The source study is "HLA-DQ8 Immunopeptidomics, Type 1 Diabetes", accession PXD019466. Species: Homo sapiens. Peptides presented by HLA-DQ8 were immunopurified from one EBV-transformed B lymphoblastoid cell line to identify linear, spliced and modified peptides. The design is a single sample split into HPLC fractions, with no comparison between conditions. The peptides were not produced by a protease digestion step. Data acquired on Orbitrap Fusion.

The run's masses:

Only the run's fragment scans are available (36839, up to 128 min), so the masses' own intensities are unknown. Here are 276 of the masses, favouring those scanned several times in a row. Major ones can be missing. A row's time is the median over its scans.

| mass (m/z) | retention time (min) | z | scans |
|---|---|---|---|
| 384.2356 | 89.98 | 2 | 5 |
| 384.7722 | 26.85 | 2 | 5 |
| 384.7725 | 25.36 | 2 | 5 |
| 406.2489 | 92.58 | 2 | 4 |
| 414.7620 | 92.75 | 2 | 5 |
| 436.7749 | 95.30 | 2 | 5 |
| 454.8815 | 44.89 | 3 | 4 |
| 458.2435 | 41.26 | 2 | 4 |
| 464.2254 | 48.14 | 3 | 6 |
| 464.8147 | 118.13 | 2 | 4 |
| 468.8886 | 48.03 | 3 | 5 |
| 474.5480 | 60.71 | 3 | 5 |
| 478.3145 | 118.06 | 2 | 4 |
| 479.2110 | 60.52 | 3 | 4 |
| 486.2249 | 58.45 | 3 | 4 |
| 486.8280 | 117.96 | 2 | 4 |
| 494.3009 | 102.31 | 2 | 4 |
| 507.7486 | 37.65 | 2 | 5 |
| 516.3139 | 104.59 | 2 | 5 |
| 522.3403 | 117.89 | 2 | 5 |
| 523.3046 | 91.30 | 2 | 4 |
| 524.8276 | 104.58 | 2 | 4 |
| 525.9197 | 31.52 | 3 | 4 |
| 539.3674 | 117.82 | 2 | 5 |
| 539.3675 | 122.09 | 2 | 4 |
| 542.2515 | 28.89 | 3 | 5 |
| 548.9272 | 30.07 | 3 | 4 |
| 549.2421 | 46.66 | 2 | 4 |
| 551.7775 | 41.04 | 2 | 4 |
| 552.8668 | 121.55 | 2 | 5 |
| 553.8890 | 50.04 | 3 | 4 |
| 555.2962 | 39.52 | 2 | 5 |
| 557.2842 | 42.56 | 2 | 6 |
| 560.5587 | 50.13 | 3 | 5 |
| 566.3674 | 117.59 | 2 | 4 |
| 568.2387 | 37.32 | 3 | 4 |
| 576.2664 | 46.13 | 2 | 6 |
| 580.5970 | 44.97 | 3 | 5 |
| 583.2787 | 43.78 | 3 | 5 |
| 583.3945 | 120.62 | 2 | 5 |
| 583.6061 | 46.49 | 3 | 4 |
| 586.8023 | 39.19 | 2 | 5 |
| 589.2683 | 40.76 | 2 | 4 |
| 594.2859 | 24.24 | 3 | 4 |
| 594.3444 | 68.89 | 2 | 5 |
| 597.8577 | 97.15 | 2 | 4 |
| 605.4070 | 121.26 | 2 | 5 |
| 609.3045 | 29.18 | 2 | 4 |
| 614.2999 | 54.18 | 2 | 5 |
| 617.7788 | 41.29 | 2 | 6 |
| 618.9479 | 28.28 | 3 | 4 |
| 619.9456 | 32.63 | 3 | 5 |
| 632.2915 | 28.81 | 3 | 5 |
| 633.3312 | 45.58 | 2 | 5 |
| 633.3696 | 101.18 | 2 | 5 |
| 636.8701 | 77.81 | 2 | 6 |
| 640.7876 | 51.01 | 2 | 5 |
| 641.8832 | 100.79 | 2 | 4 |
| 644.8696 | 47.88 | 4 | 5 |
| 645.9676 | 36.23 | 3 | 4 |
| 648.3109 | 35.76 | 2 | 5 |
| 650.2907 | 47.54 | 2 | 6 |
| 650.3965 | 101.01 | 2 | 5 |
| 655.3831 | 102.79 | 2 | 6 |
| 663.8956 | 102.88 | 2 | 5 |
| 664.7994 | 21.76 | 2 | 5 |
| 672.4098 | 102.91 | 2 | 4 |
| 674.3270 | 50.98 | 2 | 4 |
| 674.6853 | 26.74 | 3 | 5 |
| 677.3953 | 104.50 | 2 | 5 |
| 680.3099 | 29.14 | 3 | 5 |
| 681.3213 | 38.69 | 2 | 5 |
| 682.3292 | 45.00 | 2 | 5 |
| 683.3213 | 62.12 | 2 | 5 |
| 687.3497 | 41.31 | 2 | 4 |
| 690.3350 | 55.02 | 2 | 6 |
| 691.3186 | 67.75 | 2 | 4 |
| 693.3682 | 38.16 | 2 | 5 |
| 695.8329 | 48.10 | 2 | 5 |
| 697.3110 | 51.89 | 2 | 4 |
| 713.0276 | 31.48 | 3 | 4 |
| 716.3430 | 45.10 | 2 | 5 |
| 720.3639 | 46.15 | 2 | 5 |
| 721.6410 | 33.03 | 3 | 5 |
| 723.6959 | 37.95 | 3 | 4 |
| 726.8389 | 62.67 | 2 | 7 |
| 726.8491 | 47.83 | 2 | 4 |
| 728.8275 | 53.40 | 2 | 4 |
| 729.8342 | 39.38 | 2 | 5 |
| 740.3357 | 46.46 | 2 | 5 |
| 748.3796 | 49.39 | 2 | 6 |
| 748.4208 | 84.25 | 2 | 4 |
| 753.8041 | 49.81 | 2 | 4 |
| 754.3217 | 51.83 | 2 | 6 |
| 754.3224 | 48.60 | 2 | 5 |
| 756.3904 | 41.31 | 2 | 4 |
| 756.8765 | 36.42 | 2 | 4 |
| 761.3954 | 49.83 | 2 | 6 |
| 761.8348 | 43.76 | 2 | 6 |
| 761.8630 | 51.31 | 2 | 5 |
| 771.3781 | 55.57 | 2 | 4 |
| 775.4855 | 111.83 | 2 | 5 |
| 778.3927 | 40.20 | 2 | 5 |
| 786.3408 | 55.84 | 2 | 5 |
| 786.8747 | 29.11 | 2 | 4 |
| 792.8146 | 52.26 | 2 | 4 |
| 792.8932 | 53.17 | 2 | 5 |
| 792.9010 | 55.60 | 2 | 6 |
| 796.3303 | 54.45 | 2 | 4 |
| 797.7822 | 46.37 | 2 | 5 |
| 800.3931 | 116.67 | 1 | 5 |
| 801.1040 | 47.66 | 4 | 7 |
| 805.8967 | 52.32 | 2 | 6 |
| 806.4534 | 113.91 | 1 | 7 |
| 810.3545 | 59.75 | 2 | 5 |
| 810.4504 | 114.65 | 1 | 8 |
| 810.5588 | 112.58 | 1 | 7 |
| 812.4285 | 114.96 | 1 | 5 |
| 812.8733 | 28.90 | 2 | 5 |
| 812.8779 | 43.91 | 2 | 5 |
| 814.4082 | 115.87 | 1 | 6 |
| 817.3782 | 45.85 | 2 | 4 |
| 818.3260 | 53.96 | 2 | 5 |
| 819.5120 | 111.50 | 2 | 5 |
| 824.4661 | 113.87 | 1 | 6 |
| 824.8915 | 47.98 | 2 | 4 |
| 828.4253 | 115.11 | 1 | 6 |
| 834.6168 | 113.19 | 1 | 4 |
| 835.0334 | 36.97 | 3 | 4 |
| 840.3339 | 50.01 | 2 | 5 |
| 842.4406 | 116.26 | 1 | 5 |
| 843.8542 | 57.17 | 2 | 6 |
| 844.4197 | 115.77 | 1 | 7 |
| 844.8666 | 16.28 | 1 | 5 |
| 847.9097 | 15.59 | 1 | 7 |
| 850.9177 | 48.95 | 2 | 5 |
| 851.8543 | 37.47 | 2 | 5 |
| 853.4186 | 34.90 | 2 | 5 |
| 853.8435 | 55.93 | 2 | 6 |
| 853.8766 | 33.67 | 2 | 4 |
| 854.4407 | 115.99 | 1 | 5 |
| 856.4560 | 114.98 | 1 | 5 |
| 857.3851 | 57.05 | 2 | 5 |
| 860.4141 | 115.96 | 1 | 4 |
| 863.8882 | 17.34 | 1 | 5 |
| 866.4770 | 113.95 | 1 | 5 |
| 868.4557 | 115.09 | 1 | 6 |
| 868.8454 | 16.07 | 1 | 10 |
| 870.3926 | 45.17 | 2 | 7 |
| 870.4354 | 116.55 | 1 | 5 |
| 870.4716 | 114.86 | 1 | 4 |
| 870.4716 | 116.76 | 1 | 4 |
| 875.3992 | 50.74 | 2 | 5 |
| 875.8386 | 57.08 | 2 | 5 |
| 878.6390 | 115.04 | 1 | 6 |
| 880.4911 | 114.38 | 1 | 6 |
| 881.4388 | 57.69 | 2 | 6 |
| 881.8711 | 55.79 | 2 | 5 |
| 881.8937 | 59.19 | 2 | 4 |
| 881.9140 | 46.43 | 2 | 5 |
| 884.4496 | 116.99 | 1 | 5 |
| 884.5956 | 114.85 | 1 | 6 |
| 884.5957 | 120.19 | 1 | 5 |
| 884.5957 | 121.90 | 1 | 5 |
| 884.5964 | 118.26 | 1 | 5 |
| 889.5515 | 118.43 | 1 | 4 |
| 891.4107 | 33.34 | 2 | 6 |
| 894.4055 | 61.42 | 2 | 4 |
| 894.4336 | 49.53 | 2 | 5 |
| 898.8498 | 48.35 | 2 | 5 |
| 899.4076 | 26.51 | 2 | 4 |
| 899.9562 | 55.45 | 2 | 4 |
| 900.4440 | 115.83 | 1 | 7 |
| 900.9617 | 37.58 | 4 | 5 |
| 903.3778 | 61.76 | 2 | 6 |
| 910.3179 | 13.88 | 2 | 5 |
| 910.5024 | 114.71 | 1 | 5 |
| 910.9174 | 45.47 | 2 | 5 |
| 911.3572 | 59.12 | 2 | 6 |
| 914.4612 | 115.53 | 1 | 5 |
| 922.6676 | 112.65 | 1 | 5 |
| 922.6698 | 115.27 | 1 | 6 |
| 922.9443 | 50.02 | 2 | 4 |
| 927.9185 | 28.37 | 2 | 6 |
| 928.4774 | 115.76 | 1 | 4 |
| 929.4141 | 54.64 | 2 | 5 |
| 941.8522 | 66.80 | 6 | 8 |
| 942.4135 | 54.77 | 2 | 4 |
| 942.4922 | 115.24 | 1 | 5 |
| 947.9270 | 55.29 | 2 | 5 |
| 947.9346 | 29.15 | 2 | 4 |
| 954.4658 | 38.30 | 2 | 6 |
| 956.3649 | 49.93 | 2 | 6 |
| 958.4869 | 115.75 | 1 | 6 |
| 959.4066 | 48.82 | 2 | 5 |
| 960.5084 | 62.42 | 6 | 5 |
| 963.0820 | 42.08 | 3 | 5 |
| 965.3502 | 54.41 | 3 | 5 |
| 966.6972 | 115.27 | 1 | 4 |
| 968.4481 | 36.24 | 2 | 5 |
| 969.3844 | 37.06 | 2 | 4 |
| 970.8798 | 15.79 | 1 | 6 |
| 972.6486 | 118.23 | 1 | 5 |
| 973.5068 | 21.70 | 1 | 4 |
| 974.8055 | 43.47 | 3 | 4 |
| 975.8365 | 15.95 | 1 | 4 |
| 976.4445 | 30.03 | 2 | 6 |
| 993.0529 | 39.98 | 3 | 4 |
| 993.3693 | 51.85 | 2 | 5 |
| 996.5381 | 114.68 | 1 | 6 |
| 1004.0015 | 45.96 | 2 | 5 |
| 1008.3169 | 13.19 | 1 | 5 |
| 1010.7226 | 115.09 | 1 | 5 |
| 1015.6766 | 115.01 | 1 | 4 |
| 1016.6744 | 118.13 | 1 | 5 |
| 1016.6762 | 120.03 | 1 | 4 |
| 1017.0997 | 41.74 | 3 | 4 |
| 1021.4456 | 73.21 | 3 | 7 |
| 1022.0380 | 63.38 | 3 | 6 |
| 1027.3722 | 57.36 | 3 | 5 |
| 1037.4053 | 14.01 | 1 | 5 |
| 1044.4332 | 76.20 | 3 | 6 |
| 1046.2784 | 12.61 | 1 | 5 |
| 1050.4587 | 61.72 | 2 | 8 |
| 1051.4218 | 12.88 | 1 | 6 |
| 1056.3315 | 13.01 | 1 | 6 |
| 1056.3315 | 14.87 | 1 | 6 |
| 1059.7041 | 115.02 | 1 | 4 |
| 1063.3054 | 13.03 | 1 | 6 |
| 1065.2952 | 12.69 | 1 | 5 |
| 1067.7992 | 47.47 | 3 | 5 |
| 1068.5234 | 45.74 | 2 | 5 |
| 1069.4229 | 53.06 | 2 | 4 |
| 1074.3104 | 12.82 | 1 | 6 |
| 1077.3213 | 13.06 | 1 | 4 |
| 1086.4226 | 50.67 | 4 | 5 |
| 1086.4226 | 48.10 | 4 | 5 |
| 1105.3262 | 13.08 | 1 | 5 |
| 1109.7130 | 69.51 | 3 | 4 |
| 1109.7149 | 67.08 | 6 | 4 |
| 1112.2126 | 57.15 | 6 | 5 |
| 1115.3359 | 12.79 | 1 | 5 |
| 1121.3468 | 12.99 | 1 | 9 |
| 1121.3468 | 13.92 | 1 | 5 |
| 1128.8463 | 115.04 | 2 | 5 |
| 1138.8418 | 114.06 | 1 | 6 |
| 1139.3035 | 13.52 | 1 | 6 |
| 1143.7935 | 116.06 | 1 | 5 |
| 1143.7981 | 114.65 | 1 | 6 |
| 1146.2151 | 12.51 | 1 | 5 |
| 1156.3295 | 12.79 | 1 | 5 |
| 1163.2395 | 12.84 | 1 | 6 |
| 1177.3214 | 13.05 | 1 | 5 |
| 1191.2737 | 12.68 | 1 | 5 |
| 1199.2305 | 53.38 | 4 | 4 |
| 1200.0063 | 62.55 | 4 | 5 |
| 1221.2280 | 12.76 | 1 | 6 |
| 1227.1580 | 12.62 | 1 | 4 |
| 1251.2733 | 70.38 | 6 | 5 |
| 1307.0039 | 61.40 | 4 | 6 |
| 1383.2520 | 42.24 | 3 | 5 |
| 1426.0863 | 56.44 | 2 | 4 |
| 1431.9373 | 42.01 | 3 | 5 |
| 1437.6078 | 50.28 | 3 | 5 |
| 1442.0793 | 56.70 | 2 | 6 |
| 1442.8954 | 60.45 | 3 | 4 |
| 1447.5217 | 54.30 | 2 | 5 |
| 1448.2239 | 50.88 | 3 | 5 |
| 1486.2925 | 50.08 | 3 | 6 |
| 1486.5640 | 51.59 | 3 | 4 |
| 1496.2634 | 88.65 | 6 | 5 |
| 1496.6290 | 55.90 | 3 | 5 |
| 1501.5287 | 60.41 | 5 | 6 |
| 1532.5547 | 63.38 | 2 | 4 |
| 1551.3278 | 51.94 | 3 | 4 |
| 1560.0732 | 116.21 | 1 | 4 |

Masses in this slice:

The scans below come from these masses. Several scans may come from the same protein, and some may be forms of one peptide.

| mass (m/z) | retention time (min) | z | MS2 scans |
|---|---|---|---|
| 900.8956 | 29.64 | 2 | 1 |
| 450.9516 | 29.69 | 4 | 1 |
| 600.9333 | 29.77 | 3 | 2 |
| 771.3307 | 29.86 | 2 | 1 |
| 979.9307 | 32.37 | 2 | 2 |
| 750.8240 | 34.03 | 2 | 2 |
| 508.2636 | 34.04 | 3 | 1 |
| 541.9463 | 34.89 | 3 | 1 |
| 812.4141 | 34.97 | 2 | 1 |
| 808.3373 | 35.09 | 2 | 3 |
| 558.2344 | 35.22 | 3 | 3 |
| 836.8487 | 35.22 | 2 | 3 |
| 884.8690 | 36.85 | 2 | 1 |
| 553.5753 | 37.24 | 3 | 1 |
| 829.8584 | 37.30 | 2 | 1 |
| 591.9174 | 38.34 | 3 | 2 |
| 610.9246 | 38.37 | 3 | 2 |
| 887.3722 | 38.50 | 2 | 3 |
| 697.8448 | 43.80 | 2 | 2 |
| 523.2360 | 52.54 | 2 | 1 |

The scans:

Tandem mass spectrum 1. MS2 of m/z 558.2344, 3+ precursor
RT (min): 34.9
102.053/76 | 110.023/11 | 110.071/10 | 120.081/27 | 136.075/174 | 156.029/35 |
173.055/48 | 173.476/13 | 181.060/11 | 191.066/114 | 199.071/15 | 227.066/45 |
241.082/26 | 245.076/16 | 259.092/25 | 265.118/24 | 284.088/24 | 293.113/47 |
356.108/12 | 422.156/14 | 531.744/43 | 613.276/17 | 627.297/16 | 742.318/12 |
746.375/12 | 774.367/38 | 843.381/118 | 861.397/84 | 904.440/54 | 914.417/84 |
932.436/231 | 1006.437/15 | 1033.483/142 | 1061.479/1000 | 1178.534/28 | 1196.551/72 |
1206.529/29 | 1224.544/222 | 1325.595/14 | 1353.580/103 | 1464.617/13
Assignment: FAHRDFSAEYEEDG (0.99)
From: Apolipoprotein B-100 (APOB, P04114)
Fragment annotation: {"191.066": "y2", "627.297": "b5", "774.367": "b6", "861.397": "b7", "932.436": "b8", "1061.479": "b9", "1224.544": "b10", "1353.580": "b11", "173.055": "y2-H2O", "843.381": "b7-H2O", "914.417": "b8-H2O", "1206.529": "b10-H2O", "1464.617": "b12-H2O", "746.375": "a6", "904.440": "a8", "1033.483": "a9", "1196.551": "a10", "1325.595": "a11", "227.066": "internal ED-H2O", "241.082": "internal EE-H2O", "245.076": "internal ED", "259.092": "internal EE", "265.118": "internal EY-CO", "293.113": "internal EY", "422.156": "internal EYE", "110.071": "Imm-H", "120.081": "Imm-F", "136.075": "Imm-Y"}

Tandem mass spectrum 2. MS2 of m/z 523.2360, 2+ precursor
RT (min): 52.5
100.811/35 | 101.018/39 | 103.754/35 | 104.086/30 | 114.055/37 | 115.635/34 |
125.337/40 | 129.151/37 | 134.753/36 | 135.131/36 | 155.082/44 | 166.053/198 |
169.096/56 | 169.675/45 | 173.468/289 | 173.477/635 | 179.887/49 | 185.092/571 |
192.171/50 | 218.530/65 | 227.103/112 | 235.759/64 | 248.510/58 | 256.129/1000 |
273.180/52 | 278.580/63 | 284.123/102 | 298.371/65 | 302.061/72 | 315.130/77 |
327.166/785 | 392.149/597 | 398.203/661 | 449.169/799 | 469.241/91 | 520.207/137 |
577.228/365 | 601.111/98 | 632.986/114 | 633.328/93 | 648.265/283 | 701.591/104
Assignment: (ac)-AAAAAAGAGPEM(ox) (0.99)
From: Mitogen-activated protein kinase 1 (MAPK1, P28482)
Fragment annotation: {"166.053": "y1", "392.149": "y3", "449.169": "y4", "520.207": "y5", "577.228": "y6", "648.265": "y7", "114.055": "b1", "185.092": "b2", "256.129": "b3", "327.166": "b4", "398.203": "b5", "469.241": "b6", "155.082": "internal GP", "227.103": "internal PE", "284.123": "internal GPE"}

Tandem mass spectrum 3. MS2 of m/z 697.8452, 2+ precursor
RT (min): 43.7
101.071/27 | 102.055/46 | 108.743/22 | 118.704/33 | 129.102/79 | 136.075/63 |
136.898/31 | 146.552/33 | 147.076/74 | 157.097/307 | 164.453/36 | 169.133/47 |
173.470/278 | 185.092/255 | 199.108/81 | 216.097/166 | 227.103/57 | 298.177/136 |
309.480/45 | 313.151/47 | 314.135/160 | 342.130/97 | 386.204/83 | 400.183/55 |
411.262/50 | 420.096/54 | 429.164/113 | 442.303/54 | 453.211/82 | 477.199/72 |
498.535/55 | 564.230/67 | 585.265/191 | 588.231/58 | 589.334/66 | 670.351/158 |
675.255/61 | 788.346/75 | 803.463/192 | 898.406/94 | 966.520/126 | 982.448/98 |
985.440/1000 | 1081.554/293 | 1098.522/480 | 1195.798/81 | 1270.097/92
Assignment: SPEDYTLKVSQAG (0.99)
From: Cathepsin D (CTSD, P07339)
Fragment annotation: {"147.076": "y2", "589.334": "y6", "803.463": "y8", "966.520": "y9", "1081.554": "y10", "185.092": "b2", "314.135": "b3", "429.164": "b4", "788.346": "b7-H2O", "157.097": "a2", "342.130": "internal PED", "386.204": "internal VSQA", "442.303": "internal TLKV", "101.071": "Imm-Q", "102.055": "Imm-E", "136.075": "Imm-Y"}

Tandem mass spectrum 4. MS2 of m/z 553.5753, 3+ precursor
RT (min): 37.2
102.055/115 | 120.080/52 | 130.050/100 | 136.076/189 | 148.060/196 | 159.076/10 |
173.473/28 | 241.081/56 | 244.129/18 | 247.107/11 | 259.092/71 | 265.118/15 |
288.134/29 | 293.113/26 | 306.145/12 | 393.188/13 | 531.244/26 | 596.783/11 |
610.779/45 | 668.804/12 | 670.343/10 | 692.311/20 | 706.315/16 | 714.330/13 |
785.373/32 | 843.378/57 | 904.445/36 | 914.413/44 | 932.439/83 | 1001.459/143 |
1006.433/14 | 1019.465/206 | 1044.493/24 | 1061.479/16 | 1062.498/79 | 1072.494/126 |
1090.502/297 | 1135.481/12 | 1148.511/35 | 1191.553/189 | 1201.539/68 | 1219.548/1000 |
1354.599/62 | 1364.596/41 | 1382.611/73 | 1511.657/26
Assignment: GTFAHRDFSAEYEE (0.99)
From: Apolipoprotein B-100 (APOB, P04114)
Fragment annotation: {"148.060": "y1", "159.076": "b2", "306.145": "b3", "670.343": "b6", "785.373": "b7", "393.188": "b7++", "932.439": "b8", "1019.465": "b9", "1090.502": "b10", "1219.548": "b11", "1382.611": "b12", "1511.657": "b13", "130.050": "y1-H2O", "259.092": "y2-H2O", "288.134": "b3-H2O", "1001.459": "b9-H2O", "1072.494": "b10-H2O", "1201.539": "b11-H2O", "1364.596": "b12-H2O", "904.445": "a8", "1191.553": "a11", "265.118": "internal EY-CO", "293.113": "internal EY", "102.055": "Imm-E", "120.080": "Imm-F", "136.076": "Imm-Y"}

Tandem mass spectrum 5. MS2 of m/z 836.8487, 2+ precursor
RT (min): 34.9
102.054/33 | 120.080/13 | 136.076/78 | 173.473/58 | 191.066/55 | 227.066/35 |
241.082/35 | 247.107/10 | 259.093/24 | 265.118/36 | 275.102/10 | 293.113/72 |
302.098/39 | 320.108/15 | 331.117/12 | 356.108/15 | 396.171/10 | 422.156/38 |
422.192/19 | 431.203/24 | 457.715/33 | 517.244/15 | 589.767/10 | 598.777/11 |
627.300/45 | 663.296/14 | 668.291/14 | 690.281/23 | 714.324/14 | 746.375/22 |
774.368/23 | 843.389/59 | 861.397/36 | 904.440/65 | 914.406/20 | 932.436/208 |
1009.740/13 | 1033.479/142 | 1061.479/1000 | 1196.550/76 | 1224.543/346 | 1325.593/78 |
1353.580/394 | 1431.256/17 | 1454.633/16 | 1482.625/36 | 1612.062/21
Same neutral mass as scan 1, in a different charge state and at about the same time. Shared peaks include that scan's b5, b6, b7, b8, b9, b10, b11 and y2.
Assignment: FAHRDFSAEYEEDG (0.99)
From: Apolipoprotein B-100 (APOB, P04114)
Fragment annotation: {"191.066": "y2", "320.108": "y3", "627.300": "b5", "774.368": "b6", "861.397": "b7", "431.203": "b7++", "932.436": "b8", "1061.479": "b9", "1224.543": "b10", "1353.580": "b11", "1482.625": "b12", "302.098": "y3-H2O", "843.389": "b7-H2O", "457.715": "b8-H2O++", "668.291": "b11-H2O++", "746.375": "a6", "904.440": "a8", "1033.479": "a9", "1196.550": "a10", "1325.593": "a11", "1454.633": "a12", "241.082": "internal EE-H2O", "259.093": "internal EE", "265.118": "internal EY-CO", "275.102": "internal EY-H2O", "293.113": "internal EY", "422.156": "internal EYE", "102.054": "Imm-E", "120.080": "Imm-F", "136.076": "Imm-Y"}

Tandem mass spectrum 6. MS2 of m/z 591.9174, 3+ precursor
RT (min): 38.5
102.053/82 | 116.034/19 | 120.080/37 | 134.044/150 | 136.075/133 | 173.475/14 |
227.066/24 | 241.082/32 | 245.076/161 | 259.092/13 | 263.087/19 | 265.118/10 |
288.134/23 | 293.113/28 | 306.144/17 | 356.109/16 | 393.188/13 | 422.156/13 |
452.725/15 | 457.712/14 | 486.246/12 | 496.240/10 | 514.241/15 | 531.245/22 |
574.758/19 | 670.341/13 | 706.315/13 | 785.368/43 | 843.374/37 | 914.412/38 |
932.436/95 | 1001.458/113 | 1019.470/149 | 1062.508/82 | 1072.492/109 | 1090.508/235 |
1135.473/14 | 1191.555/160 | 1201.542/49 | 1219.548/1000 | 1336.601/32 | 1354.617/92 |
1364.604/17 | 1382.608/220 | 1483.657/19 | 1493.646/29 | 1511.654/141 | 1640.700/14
Against scan 4, the neutral mass is about 115.03 Da heavier. Shared peaks include that scan's b7, b7++, b8, b9, b10, b11, b12 and b13. Moved by the same mass: scan 4's y1 to 263.087 (y2 here).
Assignment: GTFAHRDFSAEYEED (0.99)
From: Apolipoprotein B-100 (APOB, P04114)
Fragment annotation: {"134.044": "y1", "263.087": "y2", "306.144": "b3", "514.241": "b5", "670.341": "b6", "785.368": "b7", "393.188": "b7++", "932.436": "b8", "1019.470": "b9", "1090.508": "b10", "1219.548": "b11", "1382.608": "b12", "1511.654": "b13", "1640.700": "b14", "116.034": "y1-H2O", "245.076": "y2-H2O", "288.134": "b3-H2O", "457.712": "b8-H2O++", "1001.458": "b9-H2O", "1072.492": "b10-H2O", "1201.542": "b11-H2O", "1364.604": "b12-H2O", "1493.646": "b13-H2O", "486.246": "a5", "1062.508": "a10", "1191.555": "a11", "1354.617": "a12", "1483.657": "a13", "241.082": "internal EE-H2O", "259.092": "internal EE", "265.118": "internal EY-CO", "293.113": "internal EY", "422.156": "internal EYE", "120.080": "Imm-F", "136.075": "Imm-Y"}

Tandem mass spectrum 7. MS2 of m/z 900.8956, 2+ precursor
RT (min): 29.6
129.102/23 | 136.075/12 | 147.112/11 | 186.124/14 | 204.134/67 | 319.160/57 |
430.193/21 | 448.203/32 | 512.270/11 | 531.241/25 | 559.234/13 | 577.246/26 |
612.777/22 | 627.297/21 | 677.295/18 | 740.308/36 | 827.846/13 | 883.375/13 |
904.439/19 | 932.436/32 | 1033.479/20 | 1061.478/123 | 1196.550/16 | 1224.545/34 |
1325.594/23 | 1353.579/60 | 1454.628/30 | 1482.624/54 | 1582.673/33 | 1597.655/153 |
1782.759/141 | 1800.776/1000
Relative to scan 5, the neutral mass is about 128.09 Da heavier. The peaks in common include that scan's b5, b8, b9, b10, b11 and b12. Shifted by that mass: scan 5's y2 to 319.160 (y3 here), y3 to 448.203 (y4 here).
Assignment: FAHRDFSAEYEEDGK (0.99)
From: Apolipoprotein B-100 (APOB, P04114)
Fragment annotation: {"147.112": "y1", "204.134": "y2", "319.160": "y3", "448.203": "y4", "577.246": "y5", "740.308": "y6", "1582.673": "y13", "512.270": "b4", "627.297": "b5", "932.436": "b8", "1061.478": "b9", "531.241": "b9++", "1224.545": "b10", "612.777": "b10++", "1353.579": "b11", "677.295": "b11++", "1482.624": "b12", "1597.655": "b13", "827.846": "b14++", "129.102": "y1-H2O", "186.124": "y2-H2O", "430.193": "y4-H2O", "559.234": "y5-H2O", "904.439": "a8", "1033.479": "a9", "1196.550": "a10", "1325.594": "a11", "1454.628": "a12", "1800.776": "p", "136.075": "Imm-Y"}

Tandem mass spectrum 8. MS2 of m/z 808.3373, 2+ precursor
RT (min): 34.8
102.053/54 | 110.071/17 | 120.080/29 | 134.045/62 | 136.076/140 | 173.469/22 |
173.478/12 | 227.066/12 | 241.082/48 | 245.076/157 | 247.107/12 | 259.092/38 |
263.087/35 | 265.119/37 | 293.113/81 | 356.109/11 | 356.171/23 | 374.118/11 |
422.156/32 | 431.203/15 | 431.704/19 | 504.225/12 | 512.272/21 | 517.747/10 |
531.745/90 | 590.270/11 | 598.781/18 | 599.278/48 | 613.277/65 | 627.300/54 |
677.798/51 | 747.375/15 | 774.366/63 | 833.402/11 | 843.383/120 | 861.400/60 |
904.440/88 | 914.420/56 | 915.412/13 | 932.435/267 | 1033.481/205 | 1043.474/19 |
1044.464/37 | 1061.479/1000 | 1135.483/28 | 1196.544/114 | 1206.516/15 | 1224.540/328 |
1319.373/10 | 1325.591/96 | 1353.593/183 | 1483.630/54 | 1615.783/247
Against scan 1, the neutral mass is about 57.02 Da lighter. Recurring here: that scan's b5, b6, b7, b8, b9, b10 and b11. Moved by the same mass: that scan's y2 to 134.045 (y1 here).
Assignment: FAHRDFSAEYEED (0.99)
From: Apolipoprotein B-100 (APOB, P04114)
Fragment annotation: {"134.045": "y1", "263.087": "y2", "356.171": "b3", "512.272": "b4", "627.300": "b5", "774.366": "b6", "861.400": "b7", "431.203": "b7++", "932.435": "b8", "1061.479": "b9", "1224.540": "b10", "1353.593": "b11", "245.076": "y2-H2O", "374.118": "y3-H2O", "843.383": "b7-H2O", "914.420": "b8-H2O", "915.412": "b8-NH3", "1043.474": "b9-H2O", "833.402": "a7", "904.440": "a8", "1033.481": "a9", "1196.544": "a10", "1325.591": "a11", "241.082": "internal EE-H2O", "259.092": "internal EE", "265.119": "internal EY-CO", "293.113": "internal EY", "422.156": "internal EYE", "110.071": "Imm-H", "120.080": "Imm-F", "136.076": "Imm-Y"}

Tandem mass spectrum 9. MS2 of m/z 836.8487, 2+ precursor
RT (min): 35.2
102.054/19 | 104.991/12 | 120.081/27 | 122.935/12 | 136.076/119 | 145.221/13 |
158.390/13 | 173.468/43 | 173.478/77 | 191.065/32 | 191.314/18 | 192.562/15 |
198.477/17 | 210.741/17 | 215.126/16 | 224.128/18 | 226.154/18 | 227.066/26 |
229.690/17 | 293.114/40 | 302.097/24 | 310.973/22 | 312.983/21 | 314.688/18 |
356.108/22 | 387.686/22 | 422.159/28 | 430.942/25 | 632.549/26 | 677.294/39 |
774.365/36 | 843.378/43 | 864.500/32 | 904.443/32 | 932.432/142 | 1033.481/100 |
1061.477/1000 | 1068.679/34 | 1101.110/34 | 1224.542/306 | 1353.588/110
Same precursor as scan 5 and at about the same time. The peaks in common include scan 5's b6, b8, b9, b10, b11 and y2.
Assignment: FAHRDFSAEYEEDG (0.90)
From: Apolipoprotein B-100 (APOB, P04114)
Fragment annotation: {"191.065": "y2", "774.365": "b6", "932.432": "b8", "1061.477": "b9", "1224.542": "b10", "1353.588": "b11", "677.294": "b11++", "302.097": "y3-H2O", "904.443": "a8", "1033.481": "a9", "293.114": "internal EY", "102.054": "Imm-E", "120.081": "Imm-F", "136.076": "Imm-Y"}

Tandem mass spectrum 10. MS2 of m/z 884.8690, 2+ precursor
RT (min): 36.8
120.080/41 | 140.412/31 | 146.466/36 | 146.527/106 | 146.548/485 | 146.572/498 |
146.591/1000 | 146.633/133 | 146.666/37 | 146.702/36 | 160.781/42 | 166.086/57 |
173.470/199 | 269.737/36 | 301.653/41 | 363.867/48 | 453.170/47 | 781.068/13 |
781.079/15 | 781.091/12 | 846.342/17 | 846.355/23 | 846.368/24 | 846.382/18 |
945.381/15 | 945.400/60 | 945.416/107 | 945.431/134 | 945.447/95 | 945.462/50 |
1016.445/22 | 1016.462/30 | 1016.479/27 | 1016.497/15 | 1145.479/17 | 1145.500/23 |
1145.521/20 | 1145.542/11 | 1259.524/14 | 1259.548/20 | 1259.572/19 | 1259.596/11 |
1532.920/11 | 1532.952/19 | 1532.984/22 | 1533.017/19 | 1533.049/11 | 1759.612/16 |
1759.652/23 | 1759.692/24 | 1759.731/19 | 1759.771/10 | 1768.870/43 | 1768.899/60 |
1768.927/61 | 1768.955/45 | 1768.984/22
Assignment: ERESQDTVAENDDGGF (0.90)
From: Presenilin-1 (PSEN1, P49768)
Fragment annotation: {"166.086": "y1", "846.355": "b7", "945.431": "b8", "1016.462": "b9", "1145.500": "b10", "1259.548": "b11", "120.080": "Imm-F"}

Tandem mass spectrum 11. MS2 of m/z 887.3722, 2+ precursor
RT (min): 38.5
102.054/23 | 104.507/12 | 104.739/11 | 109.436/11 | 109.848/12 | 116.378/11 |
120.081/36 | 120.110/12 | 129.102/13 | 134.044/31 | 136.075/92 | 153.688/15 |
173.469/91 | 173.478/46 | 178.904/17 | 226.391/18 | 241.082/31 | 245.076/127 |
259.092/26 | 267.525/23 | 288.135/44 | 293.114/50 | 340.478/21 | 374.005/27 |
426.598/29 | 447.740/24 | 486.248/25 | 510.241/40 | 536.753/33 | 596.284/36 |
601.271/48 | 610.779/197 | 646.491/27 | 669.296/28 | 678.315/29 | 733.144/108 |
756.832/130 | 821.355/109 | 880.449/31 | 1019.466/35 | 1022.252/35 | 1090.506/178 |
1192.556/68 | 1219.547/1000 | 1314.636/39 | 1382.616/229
The same neutral mass as scan 6, in a different charge state and at about the same time. The peaks in common include that scan's b9, b10, b11, b12 and y1.
Assignment: GTFAHRDFSAEYEED (0.90)
From: Apolipoprotein B-100 (APOB, P04114)
Fragment annotation: {"134.044": "y1", "1019.466": "b9", "510.241": "b9++", "1090.506": "b10", "1219.547": "b11", "1382.616": "b12", "245.076": "y2-H2O", "288.135": "b3-H2O", "536.753": "b10-H2O++", "601.271": "b11-H2O++", "241.082": "internal EE-H2O", "259.092": "internal EE", "293.114": "internal EY", "102.054": "Imm-E", "120.081": "Imm-F", "136.075": "Imm-Y"}

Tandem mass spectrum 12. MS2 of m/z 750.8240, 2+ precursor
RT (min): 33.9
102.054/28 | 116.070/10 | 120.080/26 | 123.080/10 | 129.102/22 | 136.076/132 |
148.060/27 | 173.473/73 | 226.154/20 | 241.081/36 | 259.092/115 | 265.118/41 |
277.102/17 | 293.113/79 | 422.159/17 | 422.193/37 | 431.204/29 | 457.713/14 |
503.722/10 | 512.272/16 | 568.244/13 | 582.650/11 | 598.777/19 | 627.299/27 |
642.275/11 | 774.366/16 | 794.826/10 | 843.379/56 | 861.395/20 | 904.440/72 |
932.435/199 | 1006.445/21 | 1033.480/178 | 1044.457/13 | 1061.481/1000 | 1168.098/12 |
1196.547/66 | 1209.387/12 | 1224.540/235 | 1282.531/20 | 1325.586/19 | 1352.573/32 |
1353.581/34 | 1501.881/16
Relative to scan 8, this peptide measures about 115.03 Da lighter. Shared peaks include scan 8's b5, b6, b7, b7++, b8, b9, b10 and b11. Shifted by that mass: that scan's y2 to 148.060 (y1 here).
Assignment: FAHRDFSAEYEE (0.99)
From: Apolipoprotein B-100 (APOB, P04114)
Fragment annotation: {"148.060": "y1", "277.102": "y2", "1282.531": "y10", "512.272": "b4", "627.299": "b5", "774.366": "b6", "861.395": "b7", "431.204": "b7++", "932.435": "b8", "1061.481": "b9", "1224.540": "b10", "1353.581": "b11", "259.092": "y2-H2O", "422.159": "y3-H2O", "422.193": "b7-H2O++", "457.713": "b8-H2O++", "1044.457": "b9-NH3", "904.440": "a8", "1033.480": "a9", "1196.547": "a10", "1325.586": "a11", "265.118": "internal EY-CO", "293.113": "internal EY", "102.054": "Imm-E", "120.080": "Imm-F", "136.076": "Imm-Y"}

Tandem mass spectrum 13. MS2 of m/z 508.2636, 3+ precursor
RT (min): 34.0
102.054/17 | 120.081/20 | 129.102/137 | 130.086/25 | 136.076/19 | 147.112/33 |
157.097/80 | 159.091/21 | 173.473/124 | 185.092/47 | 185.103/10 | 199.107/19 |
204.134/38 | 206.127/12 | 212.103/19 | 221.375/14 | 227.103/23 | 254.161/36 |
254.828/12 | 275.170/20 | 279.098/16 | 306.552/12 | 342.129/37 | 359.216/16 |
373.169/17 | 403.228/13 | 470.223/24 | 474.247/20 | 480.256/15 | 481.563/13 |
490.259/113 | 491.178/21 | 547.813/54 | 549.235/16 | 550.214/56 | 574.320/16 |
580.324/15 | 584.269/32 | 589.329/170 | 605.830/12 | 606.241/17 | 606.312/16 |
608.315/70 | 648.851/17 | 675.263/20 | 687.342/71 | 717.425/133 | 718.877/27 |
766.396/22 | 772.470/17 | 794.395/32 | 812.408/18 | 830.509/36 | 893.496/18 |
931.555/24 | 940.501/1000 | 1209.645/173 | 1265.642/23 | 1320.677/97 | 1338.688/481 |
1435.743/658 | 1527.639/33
Compared with scan 3, the neutral mass is about 128.09 Da heavier. Shared peaks include scan 3's b2. Moved by the same mass: that scan's y2 to 275.170 (y3 here), y6 to 717.425 (y7 here), y8 to 931.555 (y9 here), y10 to 1209.645 (y11 here).
Assignment: SPEDYTLKVSQAGK (0.99)
From: Cathepsin D (CTSD, P07339)
Fragment annotation: {"147.112": "y1", "204.134": "y2", "275.170": "y3", "403.228": "y4", "490.259": "y5", "589.329": "y6", "717.425": "y7", "359.216": "y7++", "830.509": "y8", "931.555": "y9", "547.813": "y10++", "1209.645": "y11", "1338.688": "y12", "1435.743": "y13", "185.092": "b2", "129.102": "y1-H2O", "130.086": "y1-NH3", "1320.677": "y12-H2O", "675.263": "b6-H2O", "157.097": "a2", "199.107": "internal PE-CO", "227.103": "internal PE", "279.098": "internal DY", "342.129": "internal PED", "606.241": "internal PEDYT", "102.054": "Imm-E", "136.076": "Imm-Y"}

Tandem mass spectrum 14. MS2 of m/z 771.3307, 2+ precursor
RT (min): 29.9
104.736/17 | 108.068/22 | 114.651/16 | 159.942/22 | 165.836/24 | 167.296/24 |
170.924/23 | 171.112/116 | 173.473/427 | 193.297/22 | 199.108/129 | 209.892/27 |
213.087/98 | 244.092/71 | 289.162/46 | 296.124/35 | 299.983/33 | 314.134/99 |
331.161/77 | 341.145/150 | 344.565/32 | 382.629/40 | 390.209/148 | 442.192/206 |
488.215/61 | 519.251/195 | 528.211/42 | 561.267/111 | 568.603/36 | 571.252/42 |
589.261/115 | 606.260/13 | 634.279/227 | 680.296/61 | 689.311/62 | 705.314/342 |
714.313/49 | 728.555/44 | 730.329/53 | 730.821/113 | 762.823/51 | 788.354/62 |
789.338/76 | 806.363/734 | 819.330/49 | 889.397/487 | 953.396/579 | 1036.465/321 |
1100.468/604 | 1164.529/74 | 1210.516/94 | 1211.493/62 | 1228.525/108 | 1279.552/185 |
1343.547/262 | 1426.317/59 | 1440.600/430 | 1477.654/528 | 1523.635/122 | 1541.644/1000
Assignment: TPDQFM(ox)TADETRN (0.99)
From: CD44 antigen (CD44, P16070)
Fragment annotation: {"289.162": "y2", "390.209": "y3", "519.251": "y4", "634.279": "y5", "705.314": "y6", "806.363": "y7", "953.396": "y8", "1100.468": "y9", "1228.525": "y10", "1343.547": "y11", "1440.600": "y12", "199.108": "b2", "314.134": "b3", "442.192": "b4", "589.261": "b5", "788.354": "y7-H2O", "789.338": "y7-NH3", "889.397": "y8-CH4SO", "1036.465": "y9-CH4SO", "1164.529": "y10-CH4SO", "1210.516": "y10-H2O", "1211.493": "y10-NH3", "1279.552": "y11-CH4SO", "296.124": "b3-H2O", "571.252": "b5-H2O", "819.330": "b7-H2O", "171.112": "a2", "561.267": "a5", "762.823": "p-NH3++", "1541.644": "p", "213.087": "internal PD", "244.092": "internal DQ", "341.145": "internal PDQ", "488.215": "internal PDQF"}

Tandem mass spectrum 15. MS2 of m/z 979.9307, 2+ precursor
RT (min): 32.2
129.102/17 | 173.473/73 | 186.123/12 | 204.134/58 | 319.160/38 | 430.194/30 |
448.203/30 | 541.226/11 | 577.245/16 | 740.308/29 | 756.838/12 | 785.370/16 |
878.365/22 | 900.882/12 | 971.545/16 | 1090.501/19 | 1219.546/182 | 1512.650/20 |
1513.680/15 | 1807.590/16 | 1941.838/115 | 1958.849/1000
Against scan 7, this peptide measures about 158.07 Da heavier. Recurring here: scan 7's y2, y3, y4, y5 and y6. Shifted by that mass: scan 7's b5 to 785.370 (b7 here), b8 to 1090.501 (b10 here), b9 to 1219.546 (b11 here).
Assignment: GTFAHRDFSAEYEEDGK (0.99)
From: Apolipoprotein B-100 (APOB, P04114)
Fragment annotation: {"204.134": "y2", "319.160": "y3", "448.203": "y4", "577.245": "y5", "740.308": "y6", "785.370": "b7", "1090.501": "b10", "1219.546": "b11", "878.365": "b15++", "129.102": "y1-H2O", "186.123": "y2-H2O", "430.194": "y4-H2O", "1958.849": "p"}

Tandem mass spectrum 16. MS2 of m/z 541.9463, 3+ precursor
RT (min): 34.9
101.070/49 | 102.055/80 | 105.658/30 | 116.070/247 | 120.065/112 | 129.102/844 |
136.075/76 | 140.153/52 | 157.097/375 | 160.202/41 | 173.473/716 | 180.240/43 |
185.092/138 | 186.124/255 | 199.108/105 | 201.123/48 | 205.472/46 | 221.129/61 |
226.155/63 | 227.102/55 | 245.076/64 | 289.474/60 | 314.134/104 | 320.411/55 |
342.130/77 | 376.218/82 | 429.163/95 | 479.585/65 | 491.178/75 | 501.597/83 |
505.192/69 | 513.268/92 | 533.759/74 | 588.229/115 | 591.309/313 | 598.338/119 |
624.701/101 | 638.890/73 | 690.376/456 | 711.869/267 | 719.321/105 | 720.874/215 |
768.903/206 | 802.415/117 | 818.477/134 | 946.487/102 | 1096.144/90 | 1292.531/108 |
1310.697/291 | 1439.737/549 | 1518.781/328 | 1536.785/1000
Compared with scan 13, the neutral mass is about 101.05 Da heavier. Shared peaks include that scan's b2. Moved by the same mass, divided by the ion's charge: scan 13's y3 to 376.218 (y4 here), y5 to 591.309 (y6 here), y6 to 690.376 (y7 here), y7 to 818.477 (y8 here), y10++ to 598.338 (y11++ here).
Assignment: SPEDYTLKVSQAGKT (0.99)
From: Cathepsin D (CTSD, P07339)
Fragment annotation: {"120.065": "y1", "376.218": "y4", "591.309": "y6", "690.376": "y7", "818.477": "y8", "598.338": "y11++", "1310.697": "y12", "1439.737": "y13", "1536.785": "y14", "768.903": "y14++", "185.092": "b2", "314.134": "b3", "429.163": "b4", "102.055": "y1-H2O", "116.070": "y2-NH3++", "1518.781": "y14-H2O", "157.097": "a2", "186.124": "internal GK", "199.108": "internal PE-CO", "227.102": "internal PE", "245.076": "internal ED", "342.130": "internal PED", "505.192": "internal PEDY", "719.321": "internal PEDYTL", "101.070": "Imm-Q", "136.075": "Imm-Y"}

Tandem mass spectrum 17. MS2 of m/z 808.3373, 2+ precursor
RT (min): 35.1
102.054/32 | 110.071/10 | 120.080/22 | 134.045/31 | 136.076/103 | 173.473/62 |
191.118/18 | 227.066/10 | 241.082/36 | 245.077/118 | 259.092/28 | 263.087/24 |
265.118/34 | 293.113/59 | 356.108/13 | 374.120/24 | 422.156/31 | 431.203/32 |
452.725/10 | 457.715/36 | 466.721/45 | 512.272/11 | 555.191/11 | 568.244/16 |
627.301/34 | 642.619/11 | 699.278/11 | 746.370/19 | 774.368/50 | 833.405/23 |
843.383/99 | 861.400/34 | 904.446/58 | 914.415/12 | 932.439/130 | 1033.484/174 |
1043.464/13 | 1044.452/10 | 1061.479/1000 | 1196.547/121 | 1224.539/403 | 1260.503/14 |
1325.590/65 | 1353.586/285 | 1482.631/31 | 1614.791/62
The same precursor as scan 8 and at about the same time. The peaks in common include scan 8's b7, b7++, b8, b9, b10, b11, y1 and y2.
Assignment: FAHRDFSAEYEED (0.99)
From: Apolipoprotein B-100 (APOB, P04114)
Fragment annotation: {"134.045": "y1", "263.087": "y2", "555.191": "y4", "1260.503": "y10", "699.278": "y11++", "512.272": "b4", "627.301": "b5", "774.368": "b6", "861.400": "b7", "431.203": "b7++", "932.439": "b8", "466.721": "b8++", "1061.479": "b9", "1224.539": "b10", "1353.586": "b11", "1482.631": "b12", "245.077": "y2-H2O", "374.120": "y3-H2O", "843.383": "b7-H2O", "457.715": "b8-H2O++", "1043.464": "b9-H2O", "1044.452": "b9-NH3", "191.118": "a2", "746.370": "a6", "833.405": "a7", "904.446": "a8", "1033.484": "a9", "1196.547": "a10", "1325.590": "a11", "241.082": "internal EE-H2O", "259.092": "internal EE", "265.118": "internal EY-CO", "293.113": "internal EY", "422.156": "internal EYE", "102.054": "Imm-E", "110.071": "Imm-H", "120.080": "Imm-F", "136.076": "Imm-Y"}

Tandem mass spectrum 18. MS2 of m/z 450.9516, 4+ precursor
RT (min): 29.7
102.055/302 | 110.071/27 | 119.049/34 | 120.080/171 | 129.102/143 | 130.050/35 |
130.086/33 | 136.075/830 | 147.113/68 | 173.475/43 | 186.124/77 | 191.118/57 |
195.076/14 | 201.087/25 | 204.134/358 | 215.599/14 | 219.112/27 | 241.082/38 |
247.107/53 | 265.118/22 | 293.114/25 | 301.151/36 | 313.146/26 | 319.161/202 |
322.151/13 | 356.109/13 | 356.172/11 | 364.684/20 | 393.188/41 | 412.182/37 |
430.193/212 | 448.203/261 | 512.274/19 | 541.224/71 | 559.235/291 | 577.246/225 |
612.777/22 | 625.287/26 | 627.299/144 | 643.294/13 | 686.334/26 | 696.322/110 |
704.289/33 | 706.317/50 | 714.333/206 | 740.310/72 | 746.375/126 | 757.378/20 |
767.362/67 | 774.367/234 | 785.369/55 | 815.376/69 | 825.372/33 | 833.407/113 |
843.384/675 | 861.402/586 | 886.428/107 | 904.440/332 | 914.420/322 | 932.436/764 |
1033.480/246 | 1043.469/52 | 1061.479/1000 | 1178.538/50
Same neutral mass as scan 7, at another charge and at about the same time. The peaks in common include scan 7's b9, b10++, y1, y2, y3, y4, y5 and y6.
Assignment: FAHRDFSAEYEEDGK (0.99)
From: Apolipoprotein B-100 (APOB, P04114)
Fragment annotation: {"147.113": "y1", "204.134": "y2", "319.161": "y3", "448.203": "y4", "577.246": "y5", "740.310": "y6", "219.112": "b2", "356.172": "b3", "512.274": "b4", "627.299": "b5", "774.367": "b6", "861.402": "b7", "932.436": "b8", "1061.479": "b9", "612.777": "b10++", "129.102": "y1-H2O", "130.086": "y1-NH3", "186.124": "y2-H2O", "301.151": "y3-H2O", "430.193": "y4-H2O", "215.599": "y4-H2O++", "559.235": "y5-H2O", "843.384": "b7-H2O", "914.420": "b8-H2O", "1043.469": "b9-H2O", "191.118": "a2", "746.375": "a6", "833.407": "a7", "904.440": "a8", "1033.480": "a9", "201.087": "internal AE", "265.118": "internal EY-CO", "293.114": "internal EY", "102.055": "Imm-E", "110.071": "Imm-H", "120.080": "Imm-F", "136.075": "Imm-Y"}

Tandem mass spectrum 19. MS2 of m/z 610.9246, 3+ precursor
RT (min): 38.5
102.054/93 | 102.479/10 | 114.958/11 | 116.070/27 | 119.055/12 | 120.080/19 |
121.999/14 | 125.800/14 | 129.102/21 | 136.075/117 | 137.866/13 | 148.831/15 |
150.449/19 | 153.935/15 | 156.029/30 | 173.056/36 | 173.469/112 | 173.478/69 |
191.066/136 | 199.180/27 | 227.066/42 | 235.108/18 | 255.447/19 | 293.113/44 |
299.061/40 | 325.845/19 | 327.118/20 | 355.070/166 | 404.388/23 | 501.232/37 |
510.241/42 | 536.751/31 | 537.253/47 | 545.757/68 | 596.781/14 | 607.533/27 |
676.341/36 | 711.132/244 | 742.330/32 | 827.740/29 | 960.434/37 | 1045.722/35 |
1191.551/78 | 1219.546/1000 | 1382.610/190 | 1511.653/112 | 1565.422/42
Against scan 6, the neutral mass is about 57.02 Da heavier. Shared peaks include that scan's b11, b12 and b13. Shifted by that mass: that scan's y1 to 191.066 (y2 here).
Assignment: GTFAHRDFSAEYEEDG (0.90)
From: Apolipoprotein B-100 (APOB, P04114)
Fragment annotation: {"191.066": "y2", "510.241": "b9++", "545.757": "b10++", "1219.546": "b11", "1382.610": "b12", "1511.653": "b13", "173.056": "y2-H2O", "501.232": "b9-H2O++", "536.751": "b10-H2O++", "1191.551": "a11", "235.108": "internal FS", "293.113": "internal EY", "102.054": "Imm-E", "120.080": "Imm-F", "136.075": "Imm-Y"}

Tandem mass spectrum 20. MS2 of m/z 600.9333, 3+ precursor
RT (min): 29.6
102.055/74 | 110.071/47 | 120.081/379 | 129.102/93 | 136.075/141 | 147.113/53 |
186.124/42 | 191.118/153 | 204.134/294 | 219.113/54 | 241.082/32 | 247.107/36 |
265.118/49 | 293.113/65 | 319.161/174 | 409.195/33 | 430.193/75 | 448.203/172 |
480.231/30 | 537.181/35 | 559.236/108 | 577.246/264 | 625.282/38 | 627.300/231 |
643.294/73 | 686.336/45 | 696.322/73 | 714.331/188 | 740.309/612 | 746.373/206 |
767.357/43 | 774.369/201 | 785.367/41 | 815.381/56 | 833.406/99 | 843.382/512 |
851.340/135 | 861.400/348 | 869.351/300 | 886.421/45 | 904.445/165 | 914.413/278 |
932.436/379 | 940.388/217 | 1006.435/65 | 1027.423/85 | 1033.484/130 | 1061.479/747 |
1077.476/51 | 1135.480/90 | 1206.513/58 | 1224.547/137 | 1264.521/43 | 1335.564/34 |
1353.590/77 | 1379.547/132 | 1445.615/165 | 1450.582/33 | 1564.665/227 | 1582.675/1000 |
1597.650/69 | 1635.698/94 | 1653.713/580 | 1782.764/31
The same neutral mass as scan 18, at another charge and at about the same time. Shared peaks include scan 18's b8, b9, y1, y2, y3, y4, y5 and y6.
Assignment: FAHRDFSAEYEEDGK (0.99)
From: Apolipoprotein B-100 (APOB, P04114)
Fragment annotation: {"147.113": "y1", "204.134": "y2", "319.161": "y3", "448.203": "y4", "577.246": "y5", "740.309": "y6", "869.351": "y7", "940.388": "y8", "1027.423": "y9", "1445.615": "y12", "1582.675": "y13", "1653.713": "y14", "219.113": "b2", "627.300": "b5", "774.369": "b6", "861.400": "b7", "932.436": "b8", "1061.479": "b9", "1224.547": "b10", "1353.590": "b11", "1597.650": "b13", "129.102": "y1-H2O", "186.124": "y2-H2O", "430.193": "y4-H2O", "559.236": "y5-H2O", "851.340": "y7-H2O", "1564.665": "y13-H2O", "1635.698": "y14-H2O", "843.382": "b7-H2O", "1335.564": "b11-H2O", "191.118": "a2", "746.373": "a6", "833.406": "a7", "904.445": "a8", "1033.484": "a9", "265.118": "internal EY-CO", "293.113": "internal EY", "409.195": "internal HRD", "480.231": "internal AHRD", "537.181": "internal YEED", "102.055": "Imm-E", "110.071": "Imm-H", "120.081": "Imm-F", "136.075": "Imm-Y"}

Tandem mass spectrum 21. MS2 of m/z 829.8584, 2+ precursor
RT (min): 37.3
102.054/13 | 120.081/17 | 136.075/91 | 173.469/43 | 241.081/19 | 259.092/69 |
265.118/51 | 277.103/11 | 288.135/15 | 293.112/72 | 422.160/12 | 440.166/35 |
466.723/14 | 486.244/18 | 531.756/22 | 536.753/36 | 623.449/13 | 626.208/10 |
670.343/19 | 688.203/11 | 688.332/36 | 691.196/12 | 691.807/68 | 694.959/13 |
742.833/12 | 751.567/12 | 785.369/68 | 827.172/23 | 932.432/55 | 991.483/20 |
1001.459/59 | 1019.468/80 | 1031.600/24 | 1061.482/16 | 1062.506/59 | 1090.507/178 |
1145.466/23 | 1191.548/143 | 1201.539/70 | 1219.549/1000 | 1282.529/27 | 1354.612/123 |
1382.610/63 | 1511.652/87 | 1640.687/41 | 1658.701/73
The same neutral mass as scan 4, at another charge and at about the same time. The peaks in common include that scan's b6, b7, b8, b9, b10, b11, b12 and b13.
Assignment: GTFAHRDFSAEYEE (0.99)
From: Apolipoprotein B-100 (APOB, P04114)
Fragment annotation: {"277.103": "y2", "440.166": "y3", "1145.466": "y9", "1282.529": "y10", "670.343": "b6", "785.369": "b7", "932.432": "b8", "466.723": "b8++", "1019.468": "b9", "1090.507": "b10", "1219.549": "b11", "1382.610": "b12", "691.807": "b12++", "1511.652": "b13", "259.092": "y2-H2O", "422.160": "y3-H2O", "288.135": "b3-H2O", "1001.459": "b9-H2O", "536.753": "b10-H2O++", "1201.539": "b11-H2O", "1062.506": "a10", "1191.548": "a11", "1354.612": "a12", "1658.701": "p", "265.118": "internal EY-CO", "293.112": "internal EY", "102.054": "Imm-E", "120.081": "Imm-F", "136.075": "Imm-Y"}

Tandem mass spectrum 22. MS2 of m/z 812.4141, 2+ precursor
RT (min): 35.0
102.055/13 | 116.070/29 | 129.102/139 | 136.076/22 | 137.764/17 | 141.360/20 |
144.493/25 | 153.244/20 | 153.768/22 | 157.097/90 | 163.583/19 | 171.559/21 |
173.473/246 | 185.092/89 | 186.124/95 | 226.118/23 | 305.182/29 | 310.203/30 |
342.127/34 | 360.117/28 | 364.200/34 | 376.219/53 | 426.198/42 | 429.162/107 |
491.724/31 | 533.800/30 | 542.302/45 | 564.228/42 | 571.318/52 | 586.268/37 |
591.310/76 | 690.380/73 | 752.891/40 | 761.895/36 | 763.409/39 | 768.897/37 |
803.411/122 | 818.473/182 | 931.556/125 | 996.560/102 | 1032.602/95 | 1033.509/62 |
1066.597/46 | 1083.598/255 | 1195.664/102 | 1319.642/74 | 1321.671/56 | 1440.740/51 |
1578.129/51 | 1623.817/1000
Same neutral mass as scan 16, in a different charge state and at about the same time. The peaks in common include that scan's b2, b4, y4, y6, y7, y8 and y14++.
Assignment: SPEDYTLKVSQAGKT (0.99)
From: Cathepsin D (CTSD, P07339)
Fragment annotation: {"305.182": "y3", "376.219": "y4", "591.310": "y6", "690.380": "y7", "818.473": "y8", "931.556": "y9", "1032.602": "y10", "1195.664": "y11", "768.897": "y14++", "185.092": "b2", "429.162": "b4", "1033.509": "b9", "1319.642": "b12", "752.891": "b14++", "102.055": "y1-H2O", "157.097": "a2", "803.411": "p-H2O++", "1623.817": "p", "342.127": "internal PED", "136.076": "Imm-Y"}

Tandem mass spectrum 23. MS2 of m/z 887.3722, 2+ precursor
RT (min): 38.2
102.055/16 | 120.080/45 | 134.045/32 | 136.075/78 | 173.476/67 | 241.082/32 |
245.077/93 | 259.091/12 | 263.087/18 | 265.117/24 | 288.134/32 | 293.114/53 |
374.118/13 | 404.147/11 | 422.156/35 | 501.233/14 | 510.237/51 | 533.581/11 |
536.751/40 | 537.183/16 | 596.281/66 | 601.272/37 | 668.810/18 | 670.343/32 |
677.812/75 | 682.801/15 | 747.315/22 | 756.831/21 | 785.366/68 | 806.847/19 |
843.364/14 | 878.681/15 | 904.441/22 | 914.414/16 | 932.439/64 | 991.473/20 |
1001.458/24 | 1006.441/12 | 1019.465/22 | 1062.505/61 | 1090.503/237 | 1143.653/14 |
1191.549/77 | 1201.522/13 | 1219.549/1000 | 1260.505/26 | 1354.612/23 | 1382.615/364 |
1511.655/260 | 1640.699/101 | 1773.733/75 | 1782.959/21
Same precursor as scan 11 and at about the same time. Recurring here: scan 11's b9, b9++, b10, b11, b12 and y1.
Assignment: GTFAHRDFSAEYEED (0.99)
From: Apolipoprotein B-100 (APOB, P04114)
Fragment annotation: {"134.045": "y1", "263.087": "y2", "1260.505": "y10", "670.343": "b6", "785.366": "b7", "932.439": "b8", "1019.465": "b9", "510.237": "b9++", "1090.503": "b10", "1219.549": "b11", "1382.615": "b12", "1511.655": "b13", "1640.699": "b14", "245.077": "y2-H2O", "374.118": "y3-H2O", "537.183": "y4-H2O", "288.134": "b3-H2O", "1001.458": "b9-H2O", "501.233": "b9-H2O++", "536.751": "b10-H2O++", "601.272": "b11-H2O++", "682.801": "b12-H2O++", "904.441": "a8", "991.473": "a9", "1062.505": "a10", "1191.549": "a11", "1354.612": "a12", "1773.733": "p", "241.082": "internal EE-H2O", "259.091": "internal EE", "265.117": "internal EY-CO", "293.114": "internal EY", "404.147": "internal EYE-H2O", "422.156": "internal EYE", "102.055": "Imm-E", "120.080": "Imm-F", "136.075": "Imm-Y"}

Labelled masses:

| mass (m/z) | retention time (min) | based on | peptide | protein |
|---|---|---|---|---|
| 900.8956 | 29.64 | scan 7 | FAHRDFSAEYEEDGK | APOB |
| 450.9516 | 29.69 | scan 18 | FAHRDFSAEYEEDGK | APOB |
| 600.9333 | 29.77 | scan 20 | FAHRDFSAEYEEDGK | APOB |
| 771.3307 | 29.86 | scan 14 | TPDQFM(ox)TADETRN | CD44 |
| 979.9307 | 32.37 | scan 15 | GTFAHRDFSAEYEEDGK | APOB |
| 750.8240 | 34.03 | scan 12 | FAHRDFSAEYEE | APOB |
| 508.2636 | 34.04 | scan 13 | SPEDYTLKVSQAGK | CTSD |
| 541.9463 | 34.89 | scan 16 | SPEDYTLKVSQAGKT | CTSD |
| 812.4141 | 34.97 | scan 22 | SPEDYTLKVSQAGKT | CTSD |
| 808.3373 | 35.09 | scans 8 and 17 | FAHRDFSAEYEED | APOB |
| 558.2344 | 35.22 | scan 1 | FAHRDFSAEYEEDG | APOB |
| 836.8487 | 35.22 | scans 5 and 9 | FAHRDFSAEYEEDG | APOB |
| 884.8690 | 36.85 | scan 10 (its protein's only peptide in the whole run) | ERESQDTVAENDDGGF | PSEN1 (rests on one peptide) |
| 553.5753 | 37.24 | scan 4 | GTFAHRDFSAEYEE | APOB |
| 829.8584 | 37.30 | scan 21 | GTFAHRDFSAEYEE | APOB |
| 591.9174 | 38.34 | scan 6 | GTFAHRDFSAEYEED | APOB |
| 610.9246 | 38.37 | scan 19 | GTFAHRDFSAEYEEDG | APOB |
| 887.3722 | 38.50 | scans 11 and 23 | GTFAHRDFSAEYEED | APOB |
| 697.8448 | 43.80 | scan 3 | SPEDYTLKVSQAG | CTSD |
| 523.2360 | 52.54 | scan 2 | (ac)-AAAAAAGAGPEM(ox) | MAPK1 |

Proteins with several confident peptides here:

- Scans 1, 4, 5, 6, 7, 8, 9, 11, 12, 15, 17, 18, 19, 20, 21 and 23: 8 peptides of Apolipoprotein B-100 (APOB, P04114). These scans cover residues 3947-3963 of its 4563 residues.
- Scans 3, 13, 16 and 22: 3 peptides of Cathepsin D (CTSD, P07339). These scans cover residues 350-364 of its 412 residues.